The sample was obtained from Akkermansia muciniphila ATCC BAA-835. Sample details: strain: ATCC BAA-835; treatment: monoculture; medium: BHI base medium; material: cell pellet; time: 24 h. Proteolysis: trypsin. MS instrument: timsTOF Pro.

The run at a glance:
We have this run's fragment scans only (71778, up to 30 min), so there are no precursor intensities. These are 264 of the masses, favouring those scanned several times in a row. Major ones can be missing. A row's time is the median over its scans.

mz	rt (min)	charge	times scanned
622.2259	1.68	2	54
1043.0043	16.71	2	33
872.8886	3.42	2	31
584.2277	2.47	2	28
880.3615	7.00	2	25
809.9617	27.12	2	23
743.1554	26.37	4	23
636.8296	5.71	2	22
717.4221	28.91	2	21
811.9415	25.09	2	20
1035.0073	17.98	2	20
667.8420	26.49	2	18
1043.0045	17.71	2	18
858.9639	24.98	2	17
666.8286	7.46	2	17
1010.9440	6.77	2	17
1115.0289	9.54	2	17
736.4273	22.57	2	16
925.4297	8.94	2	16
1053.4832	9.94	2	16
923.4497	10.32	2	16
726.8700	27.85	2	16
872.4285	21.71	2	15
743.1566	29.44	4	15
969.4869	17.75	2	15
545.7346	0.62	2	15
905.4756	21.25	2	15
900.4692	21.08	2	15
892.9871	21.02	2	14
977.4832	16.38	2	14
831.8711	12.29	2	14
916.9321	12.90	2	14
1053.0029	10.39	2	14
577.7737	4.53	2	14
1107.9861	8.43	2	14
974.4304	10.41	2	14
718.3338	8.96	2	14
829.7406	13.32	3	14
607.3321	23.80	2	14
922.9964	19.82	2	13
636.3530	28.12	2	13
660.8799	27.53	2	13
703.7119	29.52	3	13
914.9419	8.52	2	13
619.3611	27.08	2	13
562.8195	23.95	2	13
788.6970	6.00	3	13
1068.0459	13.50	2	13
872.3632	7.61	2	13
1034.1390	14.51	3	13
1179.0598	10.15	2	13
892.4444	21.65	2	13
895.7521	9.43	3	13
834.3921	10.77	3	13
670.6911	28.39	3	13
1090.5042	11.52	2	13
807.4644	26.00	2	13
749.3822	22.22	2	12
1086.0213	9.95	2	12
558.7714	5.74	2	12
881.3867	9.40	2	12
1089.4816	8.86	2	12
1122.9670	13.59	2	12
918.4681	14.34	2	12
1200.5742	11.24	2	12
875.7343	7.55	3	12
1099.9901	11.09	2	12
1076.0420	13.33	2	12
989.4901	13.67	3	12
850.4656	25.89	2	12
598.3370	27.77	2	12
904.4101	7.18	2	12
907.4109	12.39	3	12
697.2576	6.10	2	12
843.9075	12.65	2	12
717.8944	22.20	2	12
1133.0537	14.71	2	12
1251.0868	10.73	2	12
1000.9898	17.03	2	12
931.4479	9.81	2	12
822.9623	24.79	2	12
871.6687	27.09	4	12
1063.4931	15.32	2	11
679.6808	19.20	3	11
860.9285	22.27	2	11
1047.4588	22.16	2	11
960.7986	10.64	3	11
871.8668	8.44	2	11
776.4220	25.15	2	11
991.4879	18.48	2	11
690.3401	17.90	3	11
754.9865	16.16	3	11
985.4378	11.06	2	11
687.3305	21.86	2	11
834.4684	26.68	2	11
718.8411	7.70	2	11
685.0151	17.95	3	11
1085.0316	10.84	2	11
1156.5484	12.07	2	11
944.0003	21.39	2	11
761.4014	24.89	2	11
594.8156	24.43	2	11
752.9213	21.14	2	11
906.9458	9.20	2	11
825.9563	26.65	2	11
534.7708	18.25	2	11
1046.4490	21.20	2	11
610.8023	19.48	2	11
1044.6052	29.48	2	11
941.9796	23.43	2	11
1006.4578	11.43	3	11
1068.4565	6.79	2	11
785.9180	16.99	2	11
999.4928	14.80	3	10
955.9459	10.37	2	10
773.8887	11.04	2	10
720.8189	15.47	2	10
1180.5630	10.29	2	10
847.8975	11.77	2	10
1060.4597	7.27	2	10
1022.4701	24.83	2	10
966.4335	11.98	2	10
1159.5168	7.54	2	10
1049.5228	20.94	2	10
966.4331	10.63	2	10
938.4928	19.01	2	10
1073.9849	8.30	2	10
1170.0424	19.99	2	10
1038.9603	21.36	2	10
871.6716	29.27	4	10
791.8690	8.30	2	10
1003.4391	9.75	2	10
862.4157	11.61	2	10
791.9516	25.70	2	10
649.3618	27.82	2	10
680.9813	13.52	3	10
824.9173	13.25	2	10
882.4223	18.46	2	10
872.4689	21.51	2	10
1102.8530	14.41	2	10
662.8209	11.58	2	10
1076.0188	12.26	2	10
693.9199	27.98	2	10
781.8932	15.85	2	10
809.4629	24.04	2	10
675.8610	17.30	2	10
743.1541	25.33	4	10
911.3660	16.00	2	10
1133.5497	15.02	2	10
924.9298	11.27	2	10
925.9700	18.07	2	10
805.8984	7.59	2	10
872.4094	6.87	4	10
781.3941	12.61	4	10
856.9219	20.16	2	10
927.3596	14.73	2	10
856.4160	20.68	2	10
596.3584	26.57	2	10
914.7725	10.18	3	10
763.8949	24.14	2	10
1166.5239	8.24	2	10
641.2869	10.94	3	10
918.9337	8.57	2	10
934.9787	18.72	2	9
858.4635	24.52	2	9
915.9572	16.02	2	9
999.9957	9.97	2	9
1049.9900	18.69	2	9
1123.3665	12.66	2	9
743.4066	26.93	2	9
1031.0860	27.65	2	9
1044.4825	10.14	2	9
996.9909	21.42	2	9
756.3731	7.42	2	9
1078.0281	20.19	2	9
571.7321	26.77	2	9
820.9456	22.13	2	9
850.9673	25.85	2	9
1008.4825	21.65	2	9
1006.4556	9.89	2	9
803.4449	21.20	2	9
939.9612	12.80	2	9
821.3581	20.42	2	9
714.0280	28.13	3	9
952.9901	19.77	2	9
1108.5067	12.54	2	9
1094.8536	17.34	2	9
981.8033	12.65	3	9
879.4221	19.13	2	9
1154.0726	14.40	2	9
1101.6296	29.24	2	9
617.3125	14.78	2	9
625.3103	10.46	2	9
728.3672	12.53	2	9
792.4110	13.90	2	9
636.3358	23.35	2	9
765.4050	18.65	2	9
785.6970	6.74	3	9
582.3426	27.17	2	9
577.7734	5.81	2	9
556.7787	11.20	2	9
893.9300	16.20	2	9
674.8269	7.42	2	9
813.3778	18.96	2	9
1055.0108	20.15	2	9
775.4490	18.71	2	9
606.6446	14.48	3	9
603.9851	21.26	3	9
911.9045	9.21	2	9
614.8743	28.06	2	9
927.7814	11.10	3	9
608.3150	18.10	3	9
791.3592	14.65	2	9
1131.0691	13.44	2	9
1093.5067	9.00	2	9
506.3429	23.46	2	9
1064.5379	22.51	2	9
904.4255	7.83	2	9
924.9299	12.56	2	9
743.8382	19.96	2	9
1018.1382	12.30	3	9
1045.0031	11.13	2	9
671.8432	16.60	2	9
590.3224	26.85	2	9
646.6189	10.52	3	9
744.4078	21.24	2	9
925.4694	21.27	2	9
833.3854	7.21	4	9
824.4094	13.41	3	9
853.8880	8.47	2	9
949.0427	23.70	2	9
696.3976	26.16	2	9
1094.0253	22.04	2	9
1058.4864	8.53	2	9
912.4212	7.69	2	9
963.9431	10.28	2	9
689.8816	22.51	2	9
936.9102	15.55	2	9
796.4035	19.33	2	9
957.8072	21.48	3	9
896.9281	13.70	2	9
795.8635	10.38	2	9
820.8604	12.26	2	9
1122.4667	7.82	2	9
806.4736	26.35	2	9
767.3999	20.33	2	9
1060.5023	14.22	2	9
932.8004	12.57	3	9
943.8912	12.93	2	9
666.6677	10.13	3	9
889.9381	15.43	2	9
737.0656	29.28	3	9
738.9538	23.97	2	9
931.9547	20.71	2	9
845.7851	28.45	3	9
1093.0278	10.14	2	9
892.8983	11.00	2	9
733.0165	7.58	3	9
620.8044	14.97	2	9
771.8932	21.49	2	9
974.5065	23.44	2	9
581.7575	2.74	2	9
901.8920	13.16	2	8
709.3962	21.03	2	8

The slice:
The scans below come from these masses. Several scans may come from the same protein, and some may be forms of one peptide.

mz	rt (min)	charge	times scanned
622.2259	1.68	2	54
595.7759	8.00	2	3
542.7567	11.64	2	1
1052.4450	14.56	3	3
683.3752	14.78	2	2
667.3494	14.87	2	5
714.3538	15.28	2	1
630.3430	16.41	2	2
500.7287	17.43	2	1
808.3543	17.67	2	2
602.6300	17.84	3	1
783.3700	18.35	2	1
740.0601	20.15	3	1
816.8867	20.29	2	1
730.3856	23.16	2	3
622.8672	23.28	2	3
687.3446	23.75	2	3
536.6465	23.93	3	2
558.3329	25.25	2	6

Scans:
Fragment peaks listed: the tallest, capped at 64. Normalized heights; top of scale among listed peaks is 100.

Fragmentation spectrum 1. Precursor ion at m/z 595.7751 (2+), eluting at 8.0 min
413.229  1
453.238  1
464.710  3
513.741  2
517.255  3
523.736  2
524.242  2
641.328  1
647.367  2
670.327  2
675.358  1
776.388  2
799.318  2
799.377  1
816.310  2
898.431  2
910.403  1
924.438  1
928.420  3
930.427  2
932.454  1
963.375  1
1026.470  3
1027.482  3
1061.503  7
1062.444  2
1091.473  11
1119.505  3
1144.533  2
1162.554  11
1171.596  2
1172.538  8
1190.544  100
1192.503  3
Matched peaks: no assignments
Best hit: none found

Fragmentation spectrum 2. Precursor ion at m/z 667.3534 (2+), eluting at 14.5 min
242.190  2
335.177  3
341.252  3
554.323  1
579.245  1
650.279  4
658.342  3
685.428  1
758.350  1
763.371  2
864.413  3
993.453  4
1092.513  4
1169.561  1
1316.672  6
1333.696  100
Matched peaks: y3 +MGK (335.177), y5 +ED (579.245), y6 +A (650.279), y7 +L (763.371), y8 +T (864.413), y9 +E (993.453), y10 +V (1092.513), b2 +KL (242.190), b3 +V (341.252), b5-NH3 (554.323), precursor-H2O^2 (658.342), precursor (1333.696)
Best hit: KLVETLAEDMGK, 0.99

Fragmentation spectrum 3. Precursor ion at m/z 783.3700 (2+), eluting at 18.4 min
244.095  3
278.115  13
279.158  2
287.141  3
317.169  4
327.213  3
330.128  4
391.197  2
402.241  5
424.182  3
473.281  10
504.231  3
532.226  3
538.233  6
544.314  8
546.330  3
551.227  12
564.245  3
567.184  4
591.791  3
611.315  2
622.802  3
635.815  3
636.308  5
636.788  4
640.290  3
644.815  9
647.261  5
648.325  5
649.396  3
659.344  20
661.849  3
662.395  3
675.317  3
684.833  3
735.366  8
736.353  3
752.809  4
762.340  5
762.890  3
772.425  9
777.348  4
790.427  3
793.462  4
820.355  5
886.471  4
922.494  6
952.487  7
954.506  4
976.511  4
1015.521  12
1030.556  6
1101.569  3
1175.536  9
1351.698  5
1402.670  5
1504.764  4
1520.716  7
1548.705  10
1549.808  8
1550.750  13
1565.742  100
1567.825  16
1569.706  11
Matched peaks: y3 +LNR (402.241), y4 +A (473.281), y5 +A (544.314), y6 +D (659.344), y7 +I (772.425), y8 +N (886.471), y9 +E (1015.521), y10 +C[Carbamidomethyl] (1175.536), y11^2 +I (644.815), y12 +N (1402.670), b2 +YN (278.115), b3 +I (391.197), b4 +C[Carbamidomethyl] (551.227), y11-H2O^2 (635.815), y11-NH3^2 (636.308), precursor (1565.742)
Best hit: YNIC[Carbamidomethyl]ENIDAALNR, 0.99

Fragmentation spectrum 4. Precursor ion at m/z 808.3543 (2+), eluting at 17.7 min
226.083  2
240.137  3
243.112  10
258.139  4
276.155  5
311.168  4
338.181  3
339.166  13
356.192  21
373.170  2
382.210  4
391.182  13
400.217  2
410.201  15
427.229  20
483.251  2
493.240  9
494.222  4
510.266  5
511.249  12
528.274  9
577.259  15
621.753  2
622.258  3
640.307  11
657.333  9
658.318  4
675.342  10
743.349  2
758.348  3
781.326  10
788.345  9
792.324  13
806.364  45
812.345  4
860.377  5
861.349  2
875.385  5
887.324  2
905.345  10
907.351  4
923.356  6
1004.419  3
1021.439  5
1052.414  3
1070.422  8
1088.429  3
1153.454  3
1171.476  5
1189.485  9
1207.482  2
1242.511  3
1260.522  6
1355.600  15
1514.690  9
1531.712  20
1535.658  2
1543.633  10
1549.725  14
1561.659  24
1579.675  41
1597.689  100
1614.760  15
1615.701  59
Matched peaks: no assignments
Best hit: unidentified

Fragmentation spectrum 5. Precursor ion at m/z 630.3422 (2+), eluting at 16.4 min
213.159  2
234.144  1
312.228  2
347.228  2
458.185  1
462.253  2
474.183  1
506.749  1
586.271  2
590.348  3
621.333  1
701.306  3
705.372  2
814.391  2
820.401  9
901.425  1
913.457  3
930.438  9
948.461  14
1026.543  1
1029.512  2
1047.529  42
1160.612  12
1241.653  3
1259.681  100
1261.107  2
Matched peaks: no assignments
Best hit: no confident match

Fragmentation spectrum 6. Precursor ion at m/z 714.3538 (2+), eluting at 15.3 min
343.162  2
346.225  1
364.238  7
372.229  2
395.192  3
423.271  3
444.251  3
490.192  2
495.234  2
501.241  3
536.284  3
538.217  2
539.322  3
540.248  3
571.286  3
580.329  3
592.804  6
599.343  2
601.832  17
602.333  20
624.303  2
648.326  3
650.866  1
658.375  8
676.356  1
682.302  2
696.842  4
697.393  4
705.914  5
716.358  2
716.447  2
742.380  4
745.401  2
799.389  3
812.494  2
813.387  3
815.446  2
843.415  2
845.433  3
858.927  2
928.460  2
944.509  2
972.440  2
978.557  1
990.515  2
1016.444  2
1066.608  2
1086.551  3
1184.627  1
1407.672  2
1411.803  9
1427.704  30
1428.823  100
Matched peaks: y6 (742.380), y7 +T (843.415), y10 +VLE (1184.627), y10^2 (592.804), b3 +DQV (343.162), b8 (928.460), y11-NH3^2 (648.326), precursor (1427.704)
Best hit: DQVLETLEHDTK, 0.65

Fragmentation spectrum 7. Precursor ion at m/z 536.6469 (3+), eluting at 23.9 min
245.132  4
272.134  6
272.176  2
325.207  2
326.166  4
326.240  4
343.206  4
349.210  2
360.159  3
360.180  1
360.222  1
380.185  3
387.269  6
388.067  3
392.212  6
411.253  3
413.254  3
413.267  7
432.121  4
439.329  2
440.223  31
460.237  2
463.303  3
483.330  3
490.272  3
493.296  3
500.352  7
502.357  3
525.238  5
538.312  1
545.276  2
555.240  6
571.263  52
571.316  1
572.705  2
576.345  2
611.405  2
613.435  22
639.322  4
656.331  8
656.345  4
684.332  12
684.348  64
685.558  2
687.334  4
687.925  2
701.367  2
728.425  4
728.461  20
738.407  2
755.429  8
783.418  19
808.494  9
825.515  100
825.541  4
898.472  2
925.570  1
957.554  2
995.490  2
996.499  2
Matched peaks: y3 +VLR (387.269), y4 +L (500.352), y5 +L (613.435), y6 +D (728.461), y7 +P (825.515), y7^2 (413.267), b4 (440.223), b5 +M (571.263), b6 +I (684.348), b7 +V (783.418), b7^2 (392.212), b9 +PD (995.490), y4-NH3 (483.330), y7-NH3 (808.494), y10-NH3^2 (576.345), int. MI (245.132), int. LLV (326.240), int. DMI (360.159), int. LLVL (439.329)
Best hit: ARPDMIVPDLLVLR, 0.99

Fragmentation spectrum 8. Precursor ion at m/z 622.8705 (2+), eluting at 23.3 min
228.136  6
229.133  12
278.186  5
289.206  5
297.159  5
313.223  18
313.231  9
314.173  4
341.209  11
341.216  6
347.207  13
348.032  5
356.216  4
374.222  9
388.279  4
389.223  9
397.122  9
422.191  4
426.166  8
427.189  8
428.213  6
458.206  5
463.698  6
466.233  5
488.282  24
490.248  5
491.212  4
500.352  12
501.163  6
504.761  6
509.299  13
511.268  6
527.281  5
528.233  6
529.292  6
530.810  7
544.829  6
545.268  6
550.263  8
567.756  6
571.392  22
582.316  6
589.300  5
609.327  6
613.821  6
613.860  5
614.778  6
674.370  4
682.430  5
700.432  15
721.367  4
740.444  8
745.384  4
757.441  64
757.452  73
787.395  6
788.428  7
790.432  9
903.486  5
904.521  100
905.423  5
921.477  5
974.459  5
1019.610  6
Matched peaks: y4 (500.352), y5 +A (571.392), y6 +E (700.432), y7 +G (757.452), y8 +F (904.521), y9^2 +L (509.299), y10^2 +A (544.829), b3 +VGA (228.136), b4 +L (341.216), b5 +F (488.282), b8 +GEA (745.384), y6-H2O (682.430), a4 (313.223), precursor-H2O^2 (613.860)
Best hit: VGALFGEALVLR, 0.99

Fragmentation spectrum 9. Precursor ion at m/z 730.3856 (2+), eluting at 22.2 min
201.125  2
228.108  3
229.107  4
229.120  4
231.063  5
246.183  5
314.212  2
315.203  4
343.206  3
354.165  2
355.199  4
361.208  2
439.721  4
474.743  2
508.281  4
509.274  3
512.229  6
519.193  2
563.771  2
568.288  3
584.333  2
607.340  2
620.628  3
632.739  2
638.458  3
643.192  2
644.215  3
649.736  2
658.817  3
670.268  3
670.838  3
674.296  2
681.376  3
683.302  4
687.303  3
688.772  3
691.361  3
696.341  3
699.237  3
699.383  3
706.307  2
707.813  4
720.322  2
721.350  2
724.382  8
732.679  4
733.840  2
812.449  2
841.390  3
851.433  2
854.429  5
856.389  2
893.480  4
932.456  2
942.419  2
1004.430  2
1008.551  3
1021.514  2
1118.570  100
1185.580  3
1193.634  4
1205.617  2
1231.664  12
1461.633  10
Matched peaks: y2 +VK (246.183), y3 +D (361.208), y4 +F (508.281), y5 +V (607.340), y9 (1021.514), y10 +P (1118.570), y11 +I (1231.664), b2 +LD (229.120), b5 +IPE (568.288), b7 +GV (724.382), a2 (201.125), a3 (314.212)
Best hit: LDIPEGVEVFDVK, 0.99

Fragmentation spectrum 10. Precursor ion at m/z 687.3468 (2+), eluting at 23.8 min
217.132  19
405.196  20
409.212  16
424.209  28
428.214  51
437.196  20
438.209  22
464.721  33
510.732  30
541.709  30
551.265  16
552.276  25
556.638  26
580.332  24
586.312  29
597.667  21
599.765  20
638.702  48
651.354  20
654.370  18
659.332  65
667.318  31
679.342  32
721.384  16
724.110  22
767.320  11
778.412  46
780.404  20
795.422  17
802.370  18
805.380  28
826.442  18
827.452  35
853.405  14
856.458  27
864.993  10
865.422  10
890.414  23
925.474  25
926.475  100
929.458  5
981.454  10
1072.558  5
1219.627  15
Matched peaks: y6 (721.384), y7 +G (778.412), y8 +F (925.474), y9 +F (1072.558), y10 +F (1219.627)
Best hit: GPFFFGAVEQFK, 0.90

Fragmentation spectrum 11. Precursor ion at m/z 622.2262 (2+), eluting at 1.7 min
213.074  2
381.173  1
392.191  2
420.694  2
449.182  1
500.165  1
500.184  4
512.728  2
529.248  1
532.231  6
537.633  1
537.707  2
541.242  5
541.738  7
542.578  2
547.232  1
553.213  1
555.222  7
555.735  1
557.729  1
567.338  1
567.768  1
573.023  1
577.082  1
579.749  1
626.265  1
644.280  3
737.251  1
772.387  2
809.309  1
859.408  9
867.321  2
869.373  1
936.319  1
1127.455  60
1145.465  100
Matched peaks: no assignments
Best hit: unknown

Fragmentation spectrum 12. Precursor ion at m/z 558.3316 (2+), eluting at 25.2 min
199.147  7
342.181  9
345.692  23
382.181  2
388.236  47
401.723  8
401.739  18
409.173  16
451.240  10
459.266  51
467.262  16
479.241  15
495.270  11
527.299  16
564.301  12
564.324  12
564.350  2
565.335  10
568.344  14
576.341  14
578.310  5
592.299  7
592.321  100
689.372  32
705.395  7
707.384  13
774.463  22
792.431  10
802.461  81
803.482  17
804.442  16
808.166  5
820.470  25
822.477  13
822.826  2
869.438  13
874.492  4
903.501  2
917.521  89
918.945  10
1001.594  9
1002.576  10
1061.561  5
Matched peaks: no assignments
Best hit: unknown

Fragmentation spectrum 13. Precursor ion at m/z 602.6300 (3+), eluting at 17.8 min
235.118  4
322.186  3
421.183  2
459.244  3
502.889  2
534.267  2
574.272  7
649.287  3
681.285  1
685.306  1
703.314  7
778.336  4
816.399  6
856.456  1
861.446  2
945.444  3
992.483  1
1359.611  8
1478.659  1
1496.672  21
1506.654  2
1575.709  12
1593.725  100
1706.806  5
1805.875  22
Matched peaks: y2 +FR (322.186), y3 +H (459.244), y4 +D (574.272), y5 +E (703.314), y6 +L (816.399), y7 +E (945.444), y11 (1359.611), y12 +H (1496.672), y13 +P (1593.725), y14 +L (1706.806), b8 (861.446), y5-H2O (685.306), y12-H2O (1478.659), y13-H2O (1575.709), precursor (1805.875), int. PH (235.118), int. PHAD (421.183), int. PHADL (534.267)
Best hit: VLPHADLDELEDHFR, 0.99

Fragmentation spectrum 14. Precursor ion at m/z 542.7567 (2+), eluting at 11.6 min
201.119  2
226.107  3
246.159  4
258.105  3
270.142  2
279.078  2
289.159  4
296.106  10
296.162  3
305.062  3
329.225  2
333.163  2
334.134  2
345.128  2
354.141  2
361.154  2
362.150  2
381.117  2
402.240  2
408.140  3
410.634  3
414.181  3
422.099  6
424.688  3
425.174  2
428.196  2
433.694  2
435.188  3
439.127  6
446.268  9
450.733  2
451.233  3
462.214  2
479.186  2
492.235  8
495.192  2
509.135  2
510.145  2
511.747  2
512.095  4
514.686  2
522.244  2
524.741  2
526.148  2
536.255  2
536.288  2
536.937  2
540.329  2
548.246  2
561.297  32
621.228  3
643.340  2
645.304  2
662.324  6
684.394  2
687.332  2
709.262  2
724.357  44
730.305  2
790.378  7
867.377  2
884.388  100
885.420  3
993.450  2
Matched peaks: y2 +AR (246.159), y4 +SI (446.268), y5 +D (561.297), y6 +Y (724.357), y7 +C[Carbamidomethyl] (884.388), y8^2 +V (492.235), b3 +TVC[Carbamidomethyl] (361.154), y7-NH3 (867.377), y7-H2O^2 (433.694), b5-H2O (621.228), a3 (333.163), int. C[Carbamidomethyl]YD (439.127)
Best hit: TVC[Carbamidomethyl]YDSIAR, 0.99

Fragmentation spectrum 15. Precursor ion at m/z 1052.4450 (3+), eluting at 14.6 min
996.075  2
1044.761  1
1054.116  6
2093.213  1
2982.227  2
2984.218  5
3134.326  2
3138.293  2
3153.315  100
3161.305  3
Matched peaks: no assignments
Best hit: not identified

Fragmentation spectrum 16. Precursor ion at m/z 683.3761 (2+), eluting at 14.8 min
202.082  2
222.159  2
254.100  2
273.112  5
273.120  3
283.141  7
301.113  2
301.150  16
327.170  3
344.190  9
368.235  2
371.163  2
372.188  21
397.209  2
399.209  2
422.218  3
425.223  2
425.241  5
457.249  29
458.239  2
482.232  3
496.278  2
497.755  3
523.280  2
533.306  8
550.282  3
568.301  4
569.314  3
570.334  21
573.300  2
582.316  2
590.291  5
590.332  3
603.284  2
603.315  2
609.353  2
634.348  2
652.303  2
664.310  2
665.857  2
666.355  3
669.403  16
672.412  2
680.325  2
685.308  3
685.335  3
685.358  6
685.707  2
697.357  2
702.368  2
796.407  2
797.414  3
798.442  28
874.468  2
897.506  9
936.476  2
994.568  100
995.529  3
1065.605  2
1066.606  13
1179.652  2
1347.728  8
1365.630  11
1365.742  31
Matched peaks: y4 (457.249), y5 +L (570.334), y6 +V (669.403), y7 +E (798.442), y8 +V (897.506), y9 +P (994.568), y10 +A (1065.605), y10^2 (533.306), y11 +N (1179.652), y11^2 (590.332), b3 +VSN (301.150), b4 +A (372.188), b6 +PV (568.301), b7 +E (697.357), b8 +V (796.407), b3-H2O (283.141), b7-NH3 (680.325), a4 (344.190), precursor (1365.742), int. SN (202.082), int. SNA (273.120), int. APVE (397.209), int. PVEV (425.241)
Best hit: VSNAPVEVLPNAR, 0.99

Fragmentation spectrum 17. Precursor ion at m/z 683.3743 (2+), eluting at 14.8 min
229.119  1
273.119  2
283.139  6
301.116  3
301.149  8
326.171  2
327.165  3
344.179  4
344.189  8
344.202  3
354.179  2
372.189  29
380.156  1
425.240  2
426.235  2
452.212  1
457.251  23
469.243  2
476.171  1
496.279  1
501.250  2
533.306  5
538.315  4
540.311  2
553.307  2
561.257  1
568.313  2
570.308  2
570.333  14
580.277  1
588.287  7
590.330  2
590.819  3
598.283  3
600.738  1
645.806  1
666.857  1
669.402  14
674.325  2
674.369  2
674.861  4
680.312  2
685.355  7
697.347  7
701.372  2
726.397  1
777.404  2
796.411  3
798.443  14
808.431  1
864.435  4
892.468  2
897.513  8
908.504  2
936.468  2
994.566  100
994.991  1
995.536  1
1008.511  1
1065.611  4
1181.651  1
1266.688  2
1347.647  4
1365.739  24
The same precursor as scan 16 and at about the same time. Shared peaks include that scan's y5, y6, y7, y8, y9, y10, y10^2 and y11^2.
Matched peaks: y4 (457.251), y5 +L (570.333), y6 +V (669.402), y7 +E (798.443), y8 +V (897.513), y9 +P (994.566), y10 +A (1065.611), y10^2 (533.306), y11^2 +N (590.330), y12 +S (1266.688), b3 +VSN (301.149), b4 +A (372.189), b5 +P (469.243), b6 +V (568.313), b7 +E (697.347), b8 +V (796.411), y5-NH3 (553.307), b3-H2O (283.139), b4-H2O (354.179), b5-NH3 (452.212), b7-NH3 (680.312), b9-NH3 (892.468), a4 (344.189), a6 (540.311), precursor-H2O^2 (674.369), precursor-NH3^2 (674.861), precursor (1365.739), int. VE (229.119), int. SNA (273.119), int. PVE (326.171), int. PVEV (425.240)
Best hit: VSNAPVEVLPNAR, 0.99

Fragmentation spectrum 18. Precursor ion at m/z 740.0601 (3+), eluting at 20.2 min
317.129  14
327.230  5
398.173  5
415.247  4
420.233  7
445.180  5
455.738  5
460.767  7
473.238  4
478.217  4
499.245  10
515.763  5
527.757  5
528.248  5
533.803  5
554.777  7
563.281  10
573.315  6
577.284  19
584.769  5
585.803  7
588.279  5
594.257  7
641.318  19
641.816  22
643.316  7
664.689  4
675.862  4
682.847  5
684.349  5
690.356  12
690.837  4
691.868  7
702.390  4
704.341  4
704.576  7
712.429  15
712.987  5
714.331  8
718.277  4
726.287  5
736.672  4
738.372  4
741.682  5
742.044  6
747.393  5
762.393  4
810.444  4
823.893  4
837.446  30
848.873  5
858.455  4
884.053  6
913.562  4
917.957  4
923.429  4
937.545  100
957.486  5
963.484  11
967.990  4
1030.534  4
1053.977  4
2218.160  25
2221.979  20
Matched peaks: y6 (712.429), y8 +PQ (937.545), b7 (738.372), b8 +V (837.446), b9^2 +C[Carbamidomethyl] (499.245), b10^2 +G (527.757), b11^2 +V (577.284), b12^2 +Q (641.318), y8-NH3^2 (460.767), y12-NH3^2 (682.847), b18-NH3^2 (957.486), precursor (2218.160), int. VC[Carbamidomethyl]G (317.129), b12^2 M+1 (641.816)
Best hit: EHGSTLLVC[Carbamidomethyl]GVQPQPLDVIR, 0.90

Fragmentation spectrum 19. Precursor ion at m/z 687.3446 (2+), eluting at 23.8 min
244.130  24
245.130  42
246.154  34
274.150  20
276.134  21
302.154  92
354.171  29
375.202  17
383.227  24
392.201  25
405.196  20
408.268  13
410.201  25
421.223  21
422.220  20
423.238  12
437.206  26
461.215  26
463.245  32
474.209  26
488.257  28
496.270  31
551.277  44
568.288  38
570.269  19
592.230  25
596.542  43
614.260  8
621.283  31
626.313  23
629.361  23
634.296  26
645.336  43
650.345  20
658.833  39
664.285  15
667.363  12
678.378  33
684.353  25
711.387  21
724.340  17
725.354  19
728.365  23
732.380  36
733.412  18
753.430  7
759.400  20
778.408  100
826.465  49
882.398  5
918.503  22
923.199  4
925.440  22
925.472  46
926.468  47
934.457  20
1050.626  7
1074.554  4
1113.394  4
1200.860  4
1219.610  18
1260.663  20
The same precursor as scan 10 and at about the same time. The peaks in common include scan 10's y7, y8 and y10.
Matched peaks: y4 (551.277), y5 +V (650.345), y7 +GA (778.408), y8 +F (925.472), y8^2 (463.245), y10 +FF (1219.610), y11^2 +P (658.833), b3 +GPF (302.154), b7 (724.340), b9-H2O (934.457), a3 (274.150), int. FGA (276.134), int. FGAV (375.202), y8 M+1 (926.468)
Best hit: GPFFFGAVEQFK, 0.99

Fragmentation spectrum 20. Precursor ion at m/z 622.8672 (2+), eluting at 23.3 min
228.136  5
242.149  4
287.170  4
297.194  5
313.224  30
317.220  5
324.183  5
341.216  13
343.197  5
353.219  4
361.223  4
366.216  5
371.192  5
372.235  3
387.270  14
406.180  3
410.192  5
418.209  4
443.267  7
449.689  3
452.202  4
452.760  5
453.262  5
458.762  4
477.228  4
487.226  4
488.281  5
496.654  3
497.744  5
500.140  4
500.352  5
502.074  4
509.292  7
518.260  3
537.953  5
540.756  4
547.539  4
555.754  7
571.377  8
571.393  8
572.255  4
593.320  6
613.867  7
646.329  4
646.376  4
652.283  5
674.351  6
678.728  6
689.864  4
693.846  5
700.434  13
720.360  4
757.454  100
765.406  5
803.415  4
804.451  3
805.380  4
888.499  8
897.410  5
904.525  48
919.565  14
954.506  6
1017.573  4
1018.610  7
The same precursor as scan 8 and at about the same time. The peaks in common include that scan's b3, b4, b5, y4, y5, y6, y7 and y8.
Matched peaks: y3 +VLR (387.270), y4 +L (500.352), y5 +A (571.393), y6 +E (700.434), y7 +G (757.454), y8 +F (904.525), y8^2 (452.760), b3 +VGA (228.136), b4 +L (341.216), b5 +F (488.281), b7 +GE (674.351), a4 (313.224), precursor-H2O^2 (613.867), int. GAL (242.149), int. GEAL (371.192), y8^2 M+1 (453.262)
Best hit: VGALFGEALVLR, 0.99

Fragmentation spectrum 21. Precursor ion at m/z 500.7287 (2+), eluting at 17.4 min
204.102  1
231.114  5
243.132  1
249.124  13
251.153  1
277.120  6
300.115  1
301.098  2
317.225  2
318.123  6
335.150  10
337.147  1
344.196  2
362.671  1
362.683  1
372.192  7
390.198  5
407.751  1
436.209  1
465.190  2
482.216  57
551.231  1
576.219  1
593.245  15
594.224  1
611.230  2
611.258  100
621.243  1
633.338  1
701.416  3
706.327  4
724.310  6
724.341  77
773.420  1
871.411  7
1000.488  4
Matched peaks: y2 +C[Carbamidomethyl]R (335.150), y3 +F (482.216), y4 +E (611.258), y5 +L (724.341), y5^2 (362.671), y6 +F (871.411), y6^2 (436.209), b2 +EF (277.120), b3 +L (390.198), y2-NH3 (318.123), y3-NH3 (465.190), y4-H2O (593.245), y4-NH3 (594.224), y5-H2O (706.327), b3-H2O (372.192), a2 (249.124), int. LE (243.132)
Best hit: EFLEFC[Carbamidomethyl]R, 0.99

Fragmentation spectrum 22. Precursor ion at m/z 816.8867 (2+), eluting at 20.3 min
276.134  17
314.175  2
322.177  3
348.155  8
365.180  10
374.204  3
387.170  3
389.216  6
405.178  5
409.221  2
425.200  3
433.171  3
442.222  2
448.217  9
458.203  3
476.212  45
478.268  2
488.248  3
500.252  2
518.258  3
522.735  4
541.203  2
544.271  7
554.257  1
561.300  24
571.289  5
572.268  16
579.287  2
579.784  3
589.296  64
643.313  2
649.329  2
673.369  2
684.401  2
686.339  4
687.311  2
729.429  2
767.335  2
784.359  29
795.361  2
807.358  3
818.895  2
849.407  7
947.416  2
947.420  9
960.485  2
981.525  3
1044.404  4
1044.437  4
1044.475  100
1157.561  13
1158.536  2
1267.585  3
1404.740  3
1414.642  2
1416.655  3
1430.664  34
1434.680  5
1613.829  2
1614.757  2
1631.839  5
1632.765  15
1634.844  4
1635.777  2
Matched peaks: y3 +YAR (409.221), y5 +DY (687.311), y6 +P (784.359), y7 +Y (947.420), y8 +P (1044.475), y8^2 (522.735), y9 +L (1157.561), y9^2 (579.287), y10^2 +Q (643.313), b3 +AEF (348.155), b4 +Q (476.212), b5 +L (589.296), b6 +P (686.339), b7 +Y (849.407), y6-NH3 (767.335), b4-H2O (458.203), b5-H2O (571.289), b5-NH3 (572.268), a4 (448.217), a5 (561.300), precursor (1632.765), int. FQ (276.134), int. LPY (374.204), int. FQL (389.216), int. EFQ (405.178), int. EFQL (518.258), y9^2 M+1 (579.784)
Best hit: AEFQLPYPDYYAR, 0.99

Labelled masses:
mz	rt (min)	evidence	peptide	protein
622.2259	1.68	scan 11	unlabelled	-
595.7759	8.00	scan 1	unlabelled	-
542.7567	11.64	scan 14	TVC[Carbamidomethyl]YDSIAR	phosphoglycolate phosphatase (B2UL11)
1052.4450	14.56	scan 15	unlabelled	-
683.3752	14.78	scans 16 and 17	VSNAPVEVLPNAR	phosphoglycolate phosphatase (B2UL11)
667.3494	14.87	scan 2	KLVETLAEDMGK	phosphoglycolate phosphatase (B2UL11)
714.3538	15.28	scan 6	DQVLETLEHDTK (uncertain)	Sulfate transporter (B2UQD8), if the peptide is right
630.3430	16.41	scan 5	unlabelled	-
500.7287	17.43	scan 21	EFLEFC[Carbamidomethyl]R	phosphoglycolate phosphatase (B2UL11)
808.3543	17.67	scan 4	unlabelled	-
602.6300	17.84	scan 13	VLPHADLDELEDHFR	phosphoglycolate phosphatase (B2UL11)
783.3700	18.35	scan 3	YNIC[Carbamidomethyl]ENIDAALNR	Sulfate transporter (B2UQD8)
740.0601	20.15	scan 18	EHGSTLLVC[Carbamidomethyl]GVQPQPLDVIR	Sulfate transporter (B2UQD8)
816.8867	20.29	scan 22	AEFQLPYPDYYAR	phosphoglycolate phosphatase (B2UL11)
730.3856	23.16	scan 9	LDIPEGVEVFDVK	Sulfate transporter (B2UQD8)
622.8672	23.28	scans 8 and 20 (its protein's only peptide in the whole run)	VGALFGEALVLR	Threonine aldolase (B2URA2) (rests on one peptide)
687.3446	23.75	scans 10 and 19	GPFFFGAVEQFK	Sulfate transporter (B2UQD8)
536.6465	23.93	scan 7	ARPDMIVPDLLVLR	phosphoglycolate phosphatase (B2UL11)
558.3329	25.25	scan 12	unlabelled	-

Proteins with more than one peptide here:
- Scans 2, 7, 13, 14, 16, 17, 21 and 22: 7 peptides of phosphoglycolate phosphatase (Amuc_1462, B2UL11). These scans cover residues 43-70, 75-94, 188-201, 263-271 and 283-294 of its 330 residues.
- Scans 3, 9, 10, 18 and 19: 4 peptides of Sulfate transporter (Amuc_0840, B2UQD8). These scans cover residues 439-463, 504-523 and 534-546 of its 559 residues. Scan 6 may belong here too.